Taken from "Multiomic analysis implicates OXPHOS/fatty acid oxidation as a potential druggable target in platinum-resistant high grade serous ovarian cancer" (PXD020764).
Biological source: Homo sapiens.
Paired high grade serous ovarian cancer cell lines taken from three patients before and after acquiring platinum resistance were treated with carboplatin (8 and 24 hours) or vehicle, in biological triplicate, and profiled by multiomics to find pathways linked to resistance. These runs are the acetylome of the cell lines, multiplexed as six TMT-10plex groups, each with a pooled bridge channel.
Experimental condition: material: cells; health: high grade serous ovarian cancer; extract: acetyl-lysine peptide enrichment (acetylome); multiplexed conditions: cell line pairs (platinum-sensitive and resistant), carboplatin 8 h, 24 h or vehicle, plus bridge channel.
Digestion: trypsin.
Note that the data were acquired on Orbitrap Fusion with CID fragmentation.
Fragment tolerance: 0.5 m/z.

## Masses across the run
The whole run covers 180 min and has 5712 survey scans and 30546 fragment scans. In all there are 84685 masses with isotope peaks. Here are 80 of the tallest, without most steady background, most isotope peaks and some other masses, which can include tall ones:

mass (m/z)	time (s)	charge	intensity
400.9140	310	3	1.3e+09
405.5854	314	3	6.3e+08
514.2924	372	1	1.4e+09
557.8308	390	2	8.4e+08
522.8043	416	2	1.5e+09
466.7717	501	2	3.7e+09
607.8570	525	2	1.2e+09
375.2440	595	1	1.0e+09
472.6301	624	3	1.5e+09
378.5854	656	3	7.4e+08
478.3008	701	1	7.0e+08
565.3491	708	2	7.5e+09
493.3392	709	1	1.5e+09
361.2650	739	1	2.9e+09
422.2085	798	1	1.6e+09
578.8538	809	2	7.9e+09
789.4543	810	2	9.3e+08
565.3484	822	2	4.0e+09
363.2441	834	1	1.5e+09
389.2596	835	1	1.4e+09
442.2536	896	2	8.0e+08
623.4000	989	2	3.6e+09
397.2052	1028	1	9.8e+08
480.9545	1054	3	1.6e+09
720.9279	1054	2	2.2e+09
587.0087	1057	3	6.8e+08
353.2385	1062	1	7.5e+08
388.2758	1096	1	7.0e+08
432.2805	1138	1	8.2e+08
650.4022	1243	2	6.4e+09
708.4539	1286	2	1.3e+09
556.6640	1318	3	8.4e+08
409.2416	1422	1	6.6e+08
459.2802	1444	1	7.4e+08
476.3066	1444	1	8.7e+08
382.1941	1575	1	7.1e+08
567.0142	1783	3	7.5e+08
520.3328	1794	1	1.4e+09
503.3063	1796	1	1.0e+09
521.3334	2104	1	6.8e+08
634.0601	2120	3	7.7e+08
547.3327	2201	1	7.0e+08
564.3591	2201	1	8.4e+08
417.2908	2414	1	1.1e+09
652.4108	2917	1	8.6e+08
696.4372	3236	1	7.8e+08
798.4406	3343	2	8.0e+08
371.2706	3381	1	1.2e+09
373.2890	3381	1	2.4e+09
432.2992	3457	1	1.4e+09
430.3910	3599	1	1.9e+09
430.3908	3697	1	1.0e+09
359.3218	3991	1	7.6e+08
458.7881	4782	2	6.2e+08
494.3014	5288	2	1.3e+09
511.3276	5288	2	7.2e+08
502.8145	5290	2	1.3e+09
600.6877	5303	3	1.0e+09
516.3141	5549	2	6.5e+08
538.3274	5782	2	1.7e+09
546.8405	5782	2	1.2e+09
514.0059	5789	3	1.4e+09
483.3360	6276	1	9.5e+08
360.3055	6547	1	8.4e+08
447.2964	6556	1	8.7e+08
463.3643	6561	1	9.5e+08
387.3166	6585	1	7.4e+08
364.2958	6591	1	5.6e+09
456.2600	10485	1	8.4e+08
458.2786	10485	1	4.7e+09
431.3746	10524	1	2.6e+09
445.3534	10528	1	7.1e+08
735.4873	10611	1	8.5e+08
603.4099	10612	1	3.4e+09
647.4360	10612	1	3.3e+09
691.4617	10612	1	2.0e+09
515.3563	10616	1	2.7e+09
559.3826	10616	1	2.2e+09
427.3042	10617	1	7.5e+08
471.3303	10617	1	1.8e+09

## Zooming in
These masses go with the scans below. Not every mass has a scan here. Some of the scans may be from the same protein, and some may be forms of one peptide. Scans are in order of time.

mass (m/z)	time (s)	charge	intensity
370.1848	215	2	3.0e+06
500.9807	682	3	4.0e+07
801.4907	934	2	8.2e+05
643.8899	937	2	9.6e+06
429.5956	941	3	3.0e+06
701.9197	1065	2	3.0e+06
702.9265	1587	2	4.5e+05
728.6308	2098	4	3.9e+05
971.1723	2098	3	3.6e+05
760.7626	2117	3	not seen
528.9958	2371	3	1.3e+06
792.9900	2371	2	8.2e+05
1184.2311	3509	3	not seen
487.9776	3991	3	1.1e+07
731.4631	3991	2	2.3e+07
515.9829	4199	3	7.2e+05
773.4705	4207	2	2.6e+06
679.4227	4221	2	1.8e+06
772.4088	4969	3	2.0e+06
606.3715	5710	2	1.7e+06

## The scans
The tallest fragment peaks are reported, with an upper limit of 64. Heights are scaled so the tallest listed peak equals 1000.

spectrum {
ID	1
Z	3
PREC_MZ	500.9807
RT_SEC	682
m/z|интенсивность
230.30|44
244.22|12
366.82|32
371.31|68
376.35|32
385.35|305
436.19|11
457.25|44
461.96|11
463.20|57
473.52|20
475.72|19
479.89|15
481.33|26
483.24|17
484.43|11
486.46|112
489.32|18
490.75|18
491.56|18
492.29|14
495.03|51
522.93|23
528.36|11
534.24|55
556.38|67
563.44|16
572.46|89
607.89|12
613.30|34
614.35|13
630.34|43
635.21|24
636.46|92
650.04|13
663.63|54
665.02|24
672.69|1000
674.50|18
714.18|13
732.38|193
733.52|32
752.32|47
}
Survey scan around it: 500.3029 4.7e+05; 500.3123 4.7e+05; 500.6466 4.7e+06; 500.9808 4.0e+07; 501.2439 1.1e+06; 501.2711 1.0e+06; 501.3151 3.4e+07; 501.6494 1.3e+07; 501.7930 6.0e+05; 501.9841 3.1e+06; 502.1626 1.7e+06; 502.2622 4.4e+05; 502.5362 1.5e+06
Candidates, best first:
  [TMT6plex]-GK[Acetyl]VGRPTASK[TMT6plex], confident
Source protein: Nuclear ubiquitous casein and cyclin-dependent kinase substrate 1 (NUCKS1, Q9H1E3)
Peak annotations: y5 2+ 366.82, b5 2+ 385.35, b2 457.25, y2 463.20, y8 2+ 522.93, y3 534.24, b3 556.38, b4 613.30, b4 isotope 614.35, y4 635.21, y5 732.38, y5 isotope 733.52

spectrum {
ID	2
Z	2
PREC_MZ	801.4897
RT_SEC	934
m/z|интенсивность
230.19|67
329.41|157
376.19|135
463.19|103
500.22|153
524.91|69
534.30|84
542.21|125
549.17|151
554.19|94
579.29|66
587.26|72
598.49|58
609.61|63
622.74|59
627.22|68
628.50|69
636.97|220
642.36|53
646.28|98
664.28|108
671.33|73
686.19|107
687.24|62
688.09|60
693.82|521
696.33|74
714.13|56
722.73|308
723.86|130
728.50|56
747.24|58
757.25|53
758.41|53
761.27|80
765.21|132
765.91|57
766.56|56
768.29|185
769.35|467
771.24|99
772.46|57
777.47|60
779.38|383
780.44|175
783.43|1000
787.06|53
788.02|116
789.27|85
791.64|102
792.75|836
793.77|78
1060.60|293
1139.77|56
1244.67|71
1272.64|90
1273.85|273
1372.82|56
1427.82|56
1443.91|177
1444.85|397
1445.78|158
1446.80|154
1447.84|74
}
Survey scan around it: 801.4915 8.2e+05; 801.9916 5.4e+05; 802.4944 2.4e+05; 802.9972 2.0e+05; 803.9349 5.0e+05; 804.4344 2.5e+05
Candidates, best first:
  [TMT6plex]-VGRPTASK[Acetyl]ASK[TMT6plex], confident
Source protein: Nuclear ubiquitous casein and cyclin-dependent kinase substrate 1 (NUCKS1, Q9H1E3)
Peak annotations: b1 329.41, y1 376.19, y2 463.19, y3 534.30, b3 542.21, y10-H2O 2+ 628.50, y5 791.64, prec-H2O 2+ 792.75, y8 1060.60, b9 1139.77, y10 1273.85

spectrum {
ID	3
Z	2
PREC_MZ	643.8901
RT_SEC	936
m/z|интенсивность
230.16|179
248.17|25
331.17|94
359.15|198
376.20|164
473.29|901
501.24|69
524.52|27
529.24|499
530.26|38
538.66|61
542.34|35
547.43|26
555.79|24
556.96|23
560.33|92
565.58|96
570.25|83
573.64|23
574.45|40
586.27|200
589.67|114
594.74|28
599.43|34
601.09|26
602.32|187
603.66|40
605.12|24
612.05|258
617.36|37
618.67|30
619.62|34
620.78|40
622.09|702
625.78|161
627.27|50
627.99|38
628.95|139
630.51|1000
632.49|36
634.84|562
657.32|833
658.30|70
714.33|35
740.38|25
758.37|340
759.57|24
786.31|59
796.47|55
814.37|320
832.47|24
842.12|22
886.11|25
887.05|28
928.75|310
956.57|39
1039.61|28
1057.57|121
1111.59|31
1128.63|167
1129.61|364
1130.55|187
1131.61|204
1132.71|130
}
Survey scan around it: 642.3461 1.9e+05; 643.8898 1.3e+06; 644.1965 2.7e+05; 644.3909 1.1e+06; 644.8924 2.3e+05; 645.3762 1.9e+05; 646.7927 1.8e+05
Candidates, best first:
  [TMT6plex]-EK[Acetyl]TPSPK[TMT6plex], confident
Source protein: Nuclear ubiquitous casein and cyclin-dependent kinase substrate 1 (NUCKS1, Q9H1E3)
Peak annotations: a1 331.17, b1 359.15, y1 376.20, y2 473.29, a2 501.24, b2 529.24, b2 isotope 530.26, y3-H2O 542.34, y3 560.33, a3 602.32, prec-H2O 2+ 634.84, y4 657.32, y4 isotope 658.30, y5-H2O 740.38, y5 758.37, b5-H2O 796.47, b5 814.37, y6 928.75

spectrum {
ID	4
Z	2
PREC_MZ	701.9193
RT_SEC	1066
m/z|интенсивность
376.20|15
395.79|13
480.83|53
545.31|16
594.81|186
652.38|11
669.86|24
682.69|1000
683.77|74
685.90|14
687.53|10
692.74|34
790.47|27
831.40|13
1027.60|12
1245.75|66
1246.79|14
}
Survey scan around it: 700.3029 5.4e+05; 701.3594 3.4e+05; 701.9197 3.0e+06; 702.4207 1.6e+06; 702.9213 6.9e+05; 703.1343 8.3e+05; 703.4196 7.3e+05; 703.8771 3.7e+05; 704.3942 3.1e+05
Candidates, best first:
  [Acetyl]-GDVEK[Acetyl]GK[TMT6plex]K[TMT6plex], confident
Source protein: Cytochrome c (CYCS, P99999)
Peak annotations: y1 376.20, y4 2+ 480.83, y6 2+ 594.81, prec-H2O 2+ 692.74, y3 790.47

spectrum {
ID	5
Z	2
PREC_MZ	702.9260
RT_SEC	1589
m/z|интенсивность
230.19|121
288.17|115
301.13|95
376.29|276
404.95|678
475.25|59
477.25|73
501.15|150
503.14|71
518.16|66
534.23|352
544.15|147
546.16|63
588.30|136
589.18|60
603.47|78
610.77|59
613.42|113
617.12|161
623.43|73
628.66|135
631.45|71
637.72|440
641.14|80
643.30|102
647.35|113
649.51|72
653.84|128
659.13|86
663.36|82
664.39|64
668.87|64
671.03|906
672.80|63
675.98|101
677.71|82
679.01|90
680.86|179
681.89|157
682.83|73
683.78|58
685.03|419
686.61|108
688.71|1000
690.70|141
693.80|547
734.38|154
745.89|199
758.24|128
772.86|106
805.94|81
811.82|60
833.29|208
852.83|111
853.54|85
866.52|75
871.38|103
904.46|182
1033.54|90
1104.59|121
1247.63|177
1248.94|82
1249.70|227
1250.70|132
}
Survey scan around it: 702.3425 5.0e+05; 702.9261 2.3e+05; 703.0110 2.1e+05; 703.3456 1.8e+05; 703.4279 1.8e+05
Candidates, best first:
  [TMT6plex]-AAEK[Acetyl]SIGTK[TMT6plex], confident
Source protein: Caskin-2 (CASKIN2, Q8WXE0)
Peak annotations: b1 301.13, y1 376.29, y2 477.25, b3 501.15, y3 534.23, a4 643.30, y4 647.35, prec-H2O 2+ 693.80, y5 734.38, b5 758.24, b6 871.38, y6 904.46, y7 1033.54, y8 1104.59

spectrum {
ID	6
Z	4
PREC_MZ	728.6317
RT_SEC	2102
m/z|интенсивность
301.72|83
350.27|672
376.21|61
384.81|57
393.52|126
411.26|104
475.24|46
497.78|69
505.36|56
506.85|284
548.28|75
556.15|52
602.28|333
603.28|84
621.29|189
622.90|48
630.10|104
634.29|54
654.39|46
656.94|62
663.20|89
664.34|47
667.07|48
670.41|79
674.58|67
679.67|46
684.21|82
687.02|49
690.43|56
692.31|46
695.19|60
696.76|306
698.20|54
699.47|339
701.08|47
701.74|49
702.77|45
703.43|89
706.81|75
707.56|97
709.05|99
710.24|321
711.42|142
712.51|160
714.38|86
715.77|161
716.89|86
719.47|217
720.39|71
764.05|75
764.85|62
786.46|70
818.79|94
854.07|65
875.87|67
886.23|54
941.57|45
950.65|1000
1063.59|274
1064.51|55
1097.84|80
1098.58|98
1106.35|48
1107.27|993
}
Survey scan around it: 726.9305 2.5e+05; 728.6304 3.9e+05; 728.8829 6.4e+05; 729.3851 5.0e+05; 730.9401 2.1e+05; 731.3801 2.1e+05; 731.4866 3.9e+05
Candidates, best first:
  [TMT6plex]-EK[TMT6plex]TPSPK[Acetyl]EEDEEPESPPEK[TMT6plex], confident
Source protein: Nuclear ubiquitous casein and cyclin-dependent kinase substrate 1 (NUCKS1, Q9H1E3)
Peak annotations: y3 2+ 301.72, y4 2+ 350.27, y1 376.21, y2 505.36, y7 2+ 506.85, y3 602.28, y3 isotope 603.28, y4 699.47, b9 2+ 764.05, y5 786.46, b11 2+ 886.23, b12 2+ 950.65, b14 2+ 1063.59, b6 or y17 2+ 1098.58, b15 2+ 1107.27

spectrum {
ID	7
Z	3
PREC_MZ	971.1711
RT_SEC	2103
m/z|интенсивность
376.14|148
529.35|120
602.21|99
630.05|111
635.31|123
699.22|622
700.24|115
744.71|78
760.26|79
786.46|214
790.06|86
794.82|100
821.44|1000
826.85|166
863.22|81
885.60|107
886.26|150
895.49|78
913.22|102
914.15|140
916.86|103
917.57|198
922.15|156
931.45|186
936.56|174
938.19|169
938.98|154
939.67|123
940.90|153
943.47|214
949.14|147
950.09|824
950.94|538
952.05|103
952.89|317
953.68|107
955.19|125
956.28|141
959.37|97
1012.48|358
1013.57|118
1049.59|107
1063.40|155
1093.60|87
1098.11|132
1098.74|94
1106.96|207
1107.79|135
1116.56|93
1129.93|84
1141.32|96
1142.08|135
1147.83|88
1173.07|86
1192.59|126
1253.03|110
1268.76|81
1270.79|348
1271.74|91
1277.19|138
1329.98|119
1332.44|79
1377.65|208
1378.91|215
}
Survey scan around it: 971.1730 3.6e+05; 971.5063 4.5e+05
Same neutral mass as scan 6, in a different charge state and at about the same time. A modification may sit on another residue here, which would move the fragments between the two sites. Recurring here: scan 6's b11 2+, b14 2+, b15 2+, y1, y4 and y5.
Candidates, best first:
  [TMT6plex]-EK[Acetyl]TPSPK[TMT6plex]EEDEEPESPPEK[TMT6plex], confident
Source protein: Nuclear ubiquitous casein and cyclin-dependent kinase substrate 1 (NUCKS1, Q9H1E3)
Peak annotations: y1 376.14, b2 529.35, y3 or a3 602.21, y4 699.22, y4 isotope 700.24, y5 786.46, b10 2+ 821.44, b11 2+ 886.26, b12 2+ 950.09, y7 1012.48, y7 isotope 1013.57, y14 2+ 1049.59, b14 2+ 1063.40, b15-H2O 2+ 1098.11, b15 2+ 1106.96, y8 or y16 2+ 1141.32, b7 or b18 2+ 1268.76, y9 1270.79, y9 isotope 1271.74, y18 2+ 1277.19

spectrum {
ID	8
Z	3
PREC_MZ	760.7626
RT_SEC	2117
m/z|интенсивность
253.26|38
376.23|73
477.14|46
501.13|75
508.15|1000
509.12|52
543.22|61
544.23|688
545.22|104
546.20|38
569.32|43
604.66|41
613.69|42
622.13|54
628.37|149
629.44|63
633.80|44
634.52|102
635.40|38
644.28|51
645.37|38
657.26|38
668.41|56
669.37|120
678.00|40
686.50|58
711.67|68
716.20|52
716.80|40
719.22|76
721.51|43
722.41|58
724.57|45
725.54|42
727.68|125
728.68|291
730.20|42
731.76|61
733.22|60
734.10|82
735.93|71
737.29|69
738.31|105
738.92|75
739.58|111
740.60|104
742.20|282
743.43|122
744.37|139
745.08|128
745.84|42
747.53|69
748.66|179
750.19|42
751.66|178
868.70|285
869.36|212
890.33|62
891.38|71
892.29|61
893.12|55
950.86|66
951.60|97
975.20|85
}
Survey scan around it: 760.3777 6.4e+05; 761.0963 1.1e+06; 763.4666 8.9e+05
Candidates, best first:
  [TMT6plex]-RDPALNSGVSQK[Acetyl]PDPAK[TMT6plex], fairly confident
Source protein: DNA topoisomerase 2-alpha (TOP2A, P11388)
Peak annotations: y1 376.23, b2 501.13, y3 544.23, y3 isotope 545.22, b10 2+ 613.69, b4 669.37, y5-H2O 738.31, b14 2+ 868.70

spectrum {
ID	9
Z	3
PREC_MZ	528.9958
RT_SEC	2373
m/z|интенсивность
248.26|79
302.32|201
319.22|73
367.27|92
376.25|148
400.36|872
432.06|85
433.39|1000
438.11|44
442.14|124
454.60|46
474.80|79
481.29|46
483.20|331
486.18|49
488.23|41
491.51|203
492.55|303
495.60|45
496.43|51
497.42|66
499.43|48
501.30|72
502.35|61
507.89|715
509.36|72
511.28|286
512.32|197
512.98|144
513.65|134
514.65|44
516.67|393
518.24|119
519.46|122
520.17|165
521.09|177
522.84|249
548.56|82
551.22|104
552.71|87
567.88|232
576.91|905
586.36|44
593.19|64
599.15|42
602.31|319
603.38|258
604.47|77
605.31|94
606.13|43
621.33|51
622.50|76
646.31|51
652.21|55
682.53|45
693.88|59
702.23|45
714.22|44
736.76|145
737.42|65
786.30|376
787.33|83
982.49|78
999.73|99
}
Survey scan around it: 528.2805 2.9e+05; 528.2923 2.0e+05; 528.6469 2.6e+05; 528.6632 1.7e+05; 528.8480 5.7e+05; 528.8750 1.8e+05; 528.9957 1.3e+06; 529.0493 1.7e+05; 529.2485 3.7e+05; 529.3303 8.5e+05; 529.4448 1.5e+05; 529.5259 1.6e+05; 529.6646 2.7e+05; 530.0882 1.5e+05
Candidates, best first:
  [TMT6plex]-ATVTPSPVK[Acetyl]GK[TMT6plex], confident
Source protein: Nuclear ubiquitous casein and cyclin-dependent kinase substrate 1 (NUCKS1, Q9H1E3)
Peak annotations: y3 2+ 302.32, y1 376.25, y5 2+ 400.36, y2 or b7-H2O 2+ 433.39, b7 2+ 442.14, y7 2+ 492.55, b3 501.30, b9-H2O 2+ 567.88, b9 2+ 576.91, y3-NH3 586.36, b4 602.31, y3 603.38, y3 isotope 604.47, b10 2+ 605.31, b6 786.30, b6 isotope 787.33, b8 982.49

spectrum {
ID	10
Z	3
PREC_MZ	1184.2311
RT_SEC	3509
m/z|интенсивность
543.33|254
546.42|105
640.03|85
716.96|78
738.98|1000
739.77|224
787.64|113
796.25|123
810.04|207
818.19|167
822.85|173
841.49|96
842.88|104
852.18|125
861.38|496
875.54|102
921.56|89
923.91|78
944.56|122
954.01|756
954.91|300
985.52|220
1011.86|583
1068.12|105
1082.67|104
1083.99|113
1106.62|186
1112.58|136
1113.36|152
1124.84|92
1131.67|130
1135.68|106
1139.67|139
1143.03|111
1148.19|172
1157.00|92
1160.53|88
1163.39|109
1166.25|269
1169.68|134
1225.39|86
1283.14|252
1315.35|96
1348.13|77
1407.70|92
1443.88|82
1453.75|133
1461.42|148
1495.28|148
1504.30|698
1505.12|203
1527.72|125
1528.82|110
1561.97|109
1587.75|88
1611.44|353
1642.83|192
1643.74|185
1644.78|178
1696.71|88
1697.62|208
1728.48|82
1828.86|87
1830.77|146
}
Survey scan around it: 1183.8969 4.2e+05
Candidates, best first:
  [TMT6plex]-VVDYSQFQESDDADEDYGRDSGPPTK[Acetyl]K[TMT6plex] isolated at M+2, fairly confident
Source protein: Nuclear ubiquitous casein and cyclin-dependent kinase substrate 1 (NUCKS1, Q9H1E3)
Peak annotations: b3 543.33, y2 546.42, y11 2+ 738.98, y5 841.49, y13 2+ 861.38, b6 921.56, y15 2+ 954.01, y7 985.52, y16 2+ 1011.86, y8-H2O 1082.67, y18 2+ 1112.58, b19 2+ 1225.39, b11 1527.72, b11 isotope 1528.82, b12 1642.83, b12 isotope 1643.74, b14 1828.86

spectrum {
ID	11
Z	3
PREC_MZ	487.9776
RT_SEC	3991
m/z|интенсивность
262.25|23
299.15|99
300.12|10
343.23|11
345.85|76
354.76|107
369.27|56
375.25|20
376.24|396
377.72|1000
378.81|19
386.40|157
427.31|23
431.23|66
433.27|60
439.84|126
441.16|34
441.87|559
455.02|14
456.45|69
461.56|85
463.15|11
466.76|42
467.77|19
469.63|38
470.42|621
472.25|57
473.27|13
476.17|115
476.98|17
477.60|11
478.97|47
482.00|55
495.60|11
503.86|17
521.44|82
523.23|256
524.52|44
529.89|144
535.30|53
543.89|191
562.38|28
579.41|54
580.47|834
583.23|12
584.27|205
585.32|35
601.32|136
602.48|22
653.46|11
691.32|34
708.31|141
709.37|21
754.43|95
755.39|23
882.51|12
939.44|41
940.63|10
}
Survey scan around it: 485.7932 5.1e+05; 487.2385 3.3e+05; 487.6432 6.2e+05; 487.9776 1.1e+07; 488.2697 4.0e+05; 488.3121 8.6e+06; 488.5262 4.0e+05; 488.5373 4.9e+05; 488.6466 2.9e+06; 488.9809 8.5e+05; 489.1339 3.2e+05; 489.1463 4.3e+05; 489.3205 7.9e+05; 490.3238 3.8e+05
Candidates, best first:
  [TMT6plex]-ILQK[Acetyl]QGFK[TMT6plex], confident
Source protein: Dihydrolipoyl dehydrogenase, mitochondrial (DLD, P09622)
Peak annotations: y2 2+ 262.25, y4 2+ 354.76, y1 376.24, b4 2+ 377.72, y5 2+ 439.84, b5 2+ 441.87, b2 456.45, b6 2+ 470.42, y2 523.23, b7 2+ 543.89, y3-H2O 562.38, y3 580.47, b3 584.27, b3 isotope 585.32, y4 708.31, y4 isotope 709.37, b4 754.43, b4 isotope 755.39, b5 882.51, b6 939.44, b6 isotope 940.63

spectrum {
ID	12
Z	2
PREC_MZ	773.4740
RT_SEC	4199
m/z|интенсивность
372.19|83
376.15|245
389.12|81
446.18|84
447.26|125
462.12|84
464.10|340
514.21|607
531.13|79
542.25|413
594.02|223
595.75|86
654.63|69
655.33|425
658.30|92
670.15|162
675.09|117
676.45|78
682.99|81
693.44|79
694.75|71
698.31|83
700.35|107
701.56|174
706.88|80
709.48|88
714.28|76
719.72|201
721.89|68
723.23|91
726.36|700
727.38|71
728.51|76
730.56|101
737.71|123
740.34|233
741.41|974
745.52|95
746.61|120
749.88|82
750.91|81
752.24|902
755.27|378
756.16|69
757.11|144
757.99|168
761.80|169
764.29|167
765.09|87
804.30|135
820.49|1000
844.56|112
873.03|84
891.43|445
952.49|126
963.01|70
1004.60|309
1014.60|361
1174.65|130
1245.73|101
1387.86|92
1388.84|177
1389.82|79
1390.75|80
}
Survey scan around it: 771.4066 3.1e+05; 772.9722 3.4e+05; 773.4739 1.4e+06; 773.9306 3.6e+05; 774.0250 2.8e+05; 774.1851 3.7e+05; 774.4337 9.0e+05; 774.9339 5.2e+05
Candidates, best first:
  [TMT6plex]-AAK[Acetyl]LAPEFAK[TMT6plex], confident
Source protein: Peroxiredoxin-6 (PRDX6, P30041)
Peak annotations: b2 372.19, y1 376.15, y6 2+ 446.18, y2 447.26, a3 514.21, b3 542.25, b4 655.33, y4 723.23, b5 726.36, b5 isotope 727.38, prec-H2O 2+ 764.29, y5 820.49, y6 891.43, b7 952.49, y7 1004.60, y8 1174.65, y9 1245.73

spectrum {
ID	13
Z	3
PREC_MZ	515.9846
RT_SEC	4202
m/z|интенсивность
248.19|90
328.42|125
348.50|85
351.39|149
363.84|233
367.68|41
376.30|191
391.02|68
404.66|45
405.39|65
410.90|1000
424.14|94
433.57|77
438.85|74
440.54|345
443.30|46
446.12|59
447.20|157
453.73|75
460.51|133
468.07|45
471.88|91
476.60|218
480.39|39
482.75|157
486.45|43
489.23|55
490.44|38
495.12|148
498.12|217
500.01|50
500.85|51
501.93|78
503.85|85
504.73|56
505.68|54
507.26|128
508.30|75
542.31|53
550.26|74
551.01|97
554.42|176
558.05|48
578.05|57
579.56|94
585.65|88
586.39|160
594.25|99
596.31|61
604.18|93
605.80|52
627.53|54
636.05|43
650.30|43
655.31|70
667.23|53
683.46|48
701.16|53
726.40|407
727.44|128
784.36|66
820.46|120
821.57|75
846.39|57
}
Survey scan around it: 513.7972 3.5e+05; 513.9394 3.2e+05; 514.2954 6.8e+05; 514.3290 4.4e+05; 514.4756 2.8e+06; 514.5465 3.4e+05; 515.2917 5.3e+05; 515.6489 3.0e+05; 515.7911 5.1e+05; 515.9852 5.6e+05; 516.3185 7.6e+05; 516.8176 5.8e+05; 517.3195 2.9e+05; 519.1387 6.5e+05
The same neutral mass as scan 12, in a different charge state and at about the same time. Shared peaks include that scan's b3, b4, b5, y1, y2 and y5.
Candidates, best first:
  [TMT6plex]-AAK[Acetyl]LAPEFAK[TMT6plex], fairly confident
Source protein: Peroxiredoxin-6 (PRDX6, P30041)
Peak annotations: b4 2+ 328.42, b5 2+ 363.84, y1 376.30, y5 2+ 410.90, y2 447.20, b7 2+ 476.60, b3 542.31, b8 2+ 550.26, b9 2+ 585.65, y3 594.25, b4 655.31, b5 726.40, b5 isotope 727.44, y5 820.46, y5 isotope 821.57

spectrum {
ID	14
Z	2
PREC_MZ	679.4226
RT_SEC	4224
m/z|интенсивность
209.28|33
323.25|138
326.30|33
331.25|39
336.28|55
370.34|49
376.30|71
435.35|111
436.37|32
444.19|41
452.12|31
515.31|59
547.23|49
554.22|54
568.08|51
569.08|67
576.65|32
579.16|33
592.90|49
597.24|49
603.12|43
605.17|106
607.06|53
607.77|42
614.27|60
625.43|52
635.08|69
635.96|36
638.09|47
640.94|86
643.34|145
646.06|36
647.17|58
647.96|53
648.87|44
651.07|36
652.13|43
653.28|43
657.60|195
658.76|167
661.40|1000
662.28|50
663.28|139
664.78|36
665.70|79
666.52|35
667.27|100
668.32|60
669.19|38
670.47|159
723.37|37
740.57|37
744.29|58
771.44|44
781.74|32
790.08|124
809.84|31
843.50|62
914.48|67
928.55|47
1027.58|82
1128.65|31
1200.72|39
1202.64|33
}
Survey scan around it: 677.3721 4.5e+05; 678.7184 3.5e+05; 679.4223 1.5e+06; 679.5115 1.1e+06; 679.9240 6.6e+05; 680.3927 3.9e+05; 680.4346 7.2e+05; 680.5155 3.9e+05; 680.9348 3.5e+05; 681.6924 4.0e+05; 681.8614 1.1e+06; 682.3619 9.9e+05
Candidates, best first:
  [TMT6plex]-TLAVSGLGVVGR, fairly confident
Source protein: DNA topoisomerase 2-alpha (TOP2A, P11388)
Peak annotations: b2 444.19, b3 515.31, b4 614.27, prec-H2O 2+ 670.47, y8 744.29, y10 914.48, b8 928.55, y11 or b9 1027.58

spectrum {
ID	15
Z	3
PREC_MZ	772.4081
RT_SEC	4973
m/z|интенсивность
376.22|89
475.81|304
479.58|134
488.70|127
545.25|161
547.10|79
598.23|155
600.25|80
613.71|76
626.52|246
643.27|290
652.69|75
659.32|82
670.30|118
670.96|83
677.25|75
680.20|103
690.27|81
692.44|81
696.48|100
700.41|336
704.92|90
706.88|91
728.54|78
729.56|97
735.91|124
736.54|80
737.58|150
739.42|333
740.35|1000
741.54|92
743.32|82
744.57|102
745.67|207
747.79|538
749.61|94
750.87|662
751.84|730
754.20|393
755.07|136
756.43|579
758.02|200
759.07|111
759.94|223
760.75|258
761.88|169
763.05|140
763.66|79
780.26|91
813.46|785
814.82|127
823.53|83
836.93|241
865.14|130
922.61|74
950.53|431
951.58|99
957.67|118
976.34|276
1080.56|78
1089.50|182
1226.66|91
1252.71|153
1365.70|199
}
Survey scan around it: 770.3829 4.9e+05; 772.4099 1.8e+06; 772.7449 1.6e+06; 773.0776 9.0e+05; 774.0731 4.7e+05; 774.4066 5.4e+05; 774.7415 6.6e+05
Candidates, best first:
  [TMT6plex]-GQNAC[Carbamidomethyl]SEIYIHGLGLAINR, confident
Source protein: Ribonuclease P protein subunit p20 (POP7, O75817)
Peak annotations: y9 2+ 475.81, b4 600.25, y11 2+ 613.71, y6 643.27, y12 2+ 670.30, y18 3+ 677.25, y7-NH3 739.42, b11 2+ 751.84, y7 756.43, b12 2+ 780.26, y8 813.46, b13 2+ 836.93, y9 950.53, y9 isotope 951.58, b16 2+ 957.67, b7 976.34, b8 1089.50, y11 1226.66, b9 1252.71, b10 1365.70

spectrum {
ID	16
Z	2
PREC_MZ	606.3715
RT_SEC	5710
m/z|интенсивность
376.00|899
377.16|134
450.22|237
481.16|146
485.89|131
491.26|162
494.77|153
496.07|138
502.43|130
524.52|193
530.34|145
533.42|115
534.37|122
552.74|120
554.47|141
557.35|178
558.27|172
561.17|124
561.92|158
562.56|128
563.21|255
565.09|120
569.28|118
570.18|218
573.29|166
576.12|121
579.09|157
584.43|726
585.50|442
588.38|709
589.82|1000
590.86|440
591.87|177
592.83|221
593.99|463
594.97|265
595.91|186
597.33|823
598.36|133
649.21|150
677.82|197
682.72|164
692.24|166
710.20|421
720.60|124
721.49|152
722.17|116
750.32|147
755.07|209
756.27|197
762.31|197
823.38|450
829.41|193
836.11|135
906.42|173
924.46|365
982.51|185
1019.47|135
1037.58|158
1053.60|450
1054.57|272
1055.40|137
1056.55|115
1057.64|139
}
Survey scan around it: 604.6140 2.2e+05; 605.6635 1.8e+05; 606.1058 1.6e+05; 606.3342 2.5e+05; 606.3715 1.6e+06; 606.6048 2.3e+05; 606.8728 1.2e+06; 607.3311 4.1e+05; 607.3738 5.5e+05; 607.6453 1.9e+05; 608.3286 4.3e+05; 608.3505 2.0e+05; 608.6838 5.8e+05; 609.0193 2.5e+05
Candidates, best first:
  [TMT6plex]-GYIFLTLR, confident
Source protein: E3 ubiquitin-protein ligase TRIM56 (TRIM56, Q9BRZ2)
Peak annotations: b2 450.22, b3 563.21, prec-H2O 2+ 597.33, y5 649.21, b4-H2O 692.24, b4 710.20, y6 762.31, b5 823.38, b6-H2O 906.42, b6 924.46, b7-H2O 1019.47, b7 1037.58

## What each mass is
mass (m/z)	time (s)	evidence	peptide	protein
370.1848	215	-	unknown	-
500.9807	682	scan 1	[TMT6plex]-GK[Acetyl]VGRPTASK[TMT6plex]	NUCKS1
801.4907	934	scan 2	[TMT6plex]-VGRPTASK[Acetyl]ASK[TMT6plex]	NUCKS1
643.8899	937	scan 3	[TMT6plex]-EK[Acetyl]TPSPK[TMT6plex]	NUCKS1
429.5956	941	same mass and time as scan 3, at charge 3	[TMT6plex]-EK[Acetyl]TPSPK[TMT6plex]	NUCKS1
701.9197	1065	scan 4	[Acetyl]-GDVEK[Acetyl]GK[TMT6plex]K[TMT6plex]	CYCS
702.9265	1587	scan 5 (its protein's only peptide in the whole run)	[TMT6plex]-AAEK[Acetyl]SIGTK[TMT6plex]	CASKIN2 (rests on one peptide)
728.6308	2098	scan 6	[TMT6plex]-EK[TMT6plex]TPSPK[Acetyl]EEDEEPESPPEK[TMT6plex]	NUCKS1
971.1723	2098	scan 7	[TMT6plex]-EK[Acetyl]TPSPK[TMT6plex]EEDEEPESPPEK[TMT6plex]	NUCKS1
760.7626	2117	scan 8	[TMT6plex]-RDPALNSGVSQK[Acetyl]PDPAK[TMT6plex]	TOP2A
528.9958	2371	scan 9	[TMT6plex]-ATVTPSPVK[Acetyl]GK[TMT6plex]	NUCKS1
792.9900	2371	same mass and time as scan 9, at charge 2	[TMT6plex]-ATVTPSPVK[Acetyl]GK[TMT6plex]	NUCKS1
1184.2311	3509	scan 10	[TMT6plex]-VVDYSQFQESDDADEDYGRDSGPPTK[Acetyl]K[TMT6plex] isolated at M+2	NUCKS1
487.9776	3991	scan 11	[TMT6plex]-ILQK[Acetyl]QGFK[TMT6plex]	DLD
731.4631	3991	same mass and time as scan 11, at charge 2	[TMT6plex]-ILQK[Acetyl]QGFK[TMT6plex]	DLD
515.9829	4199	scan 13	[TMT6plex]-AAK[Acetyl]LAPEFAK[TMT6plex]	PRDX6
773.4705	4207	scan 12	[TMT6plex]-AAK[Acetyl]LAPEFAK[TMT6plex]	PRDX6
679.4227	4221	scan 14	[TMT6plex]-TLAVSGLGVVGR	TOP2A
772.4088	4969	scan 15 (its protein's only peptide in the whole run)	[TMT6plex]-GQNAC[Carbamidomethyl]SEIYIHGLGLAINR	POP7 (rests on one peptide)
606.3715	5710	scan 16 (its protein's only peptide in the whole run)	[TMT6plex]-GYIFLTLR	TRIM56 (rests on one peptide)

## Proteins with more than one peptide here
- Scans 1, 2, 3, 6, 7, 9 and 10: 6 peptides of Nuclear ubiquitous casein and cyclin-dependent kinase substrate 1 (NUCKS1, Q9H1E3). These scans cover residues 10-36 and 176-218 of its 243 residues.
- Scans 8 and 14: 2 peptides of DNA topoisomerase 2-alpha (TOP2A, P11388). These scans cover residues 467-478 and 1443-1459 of its 1531 residues.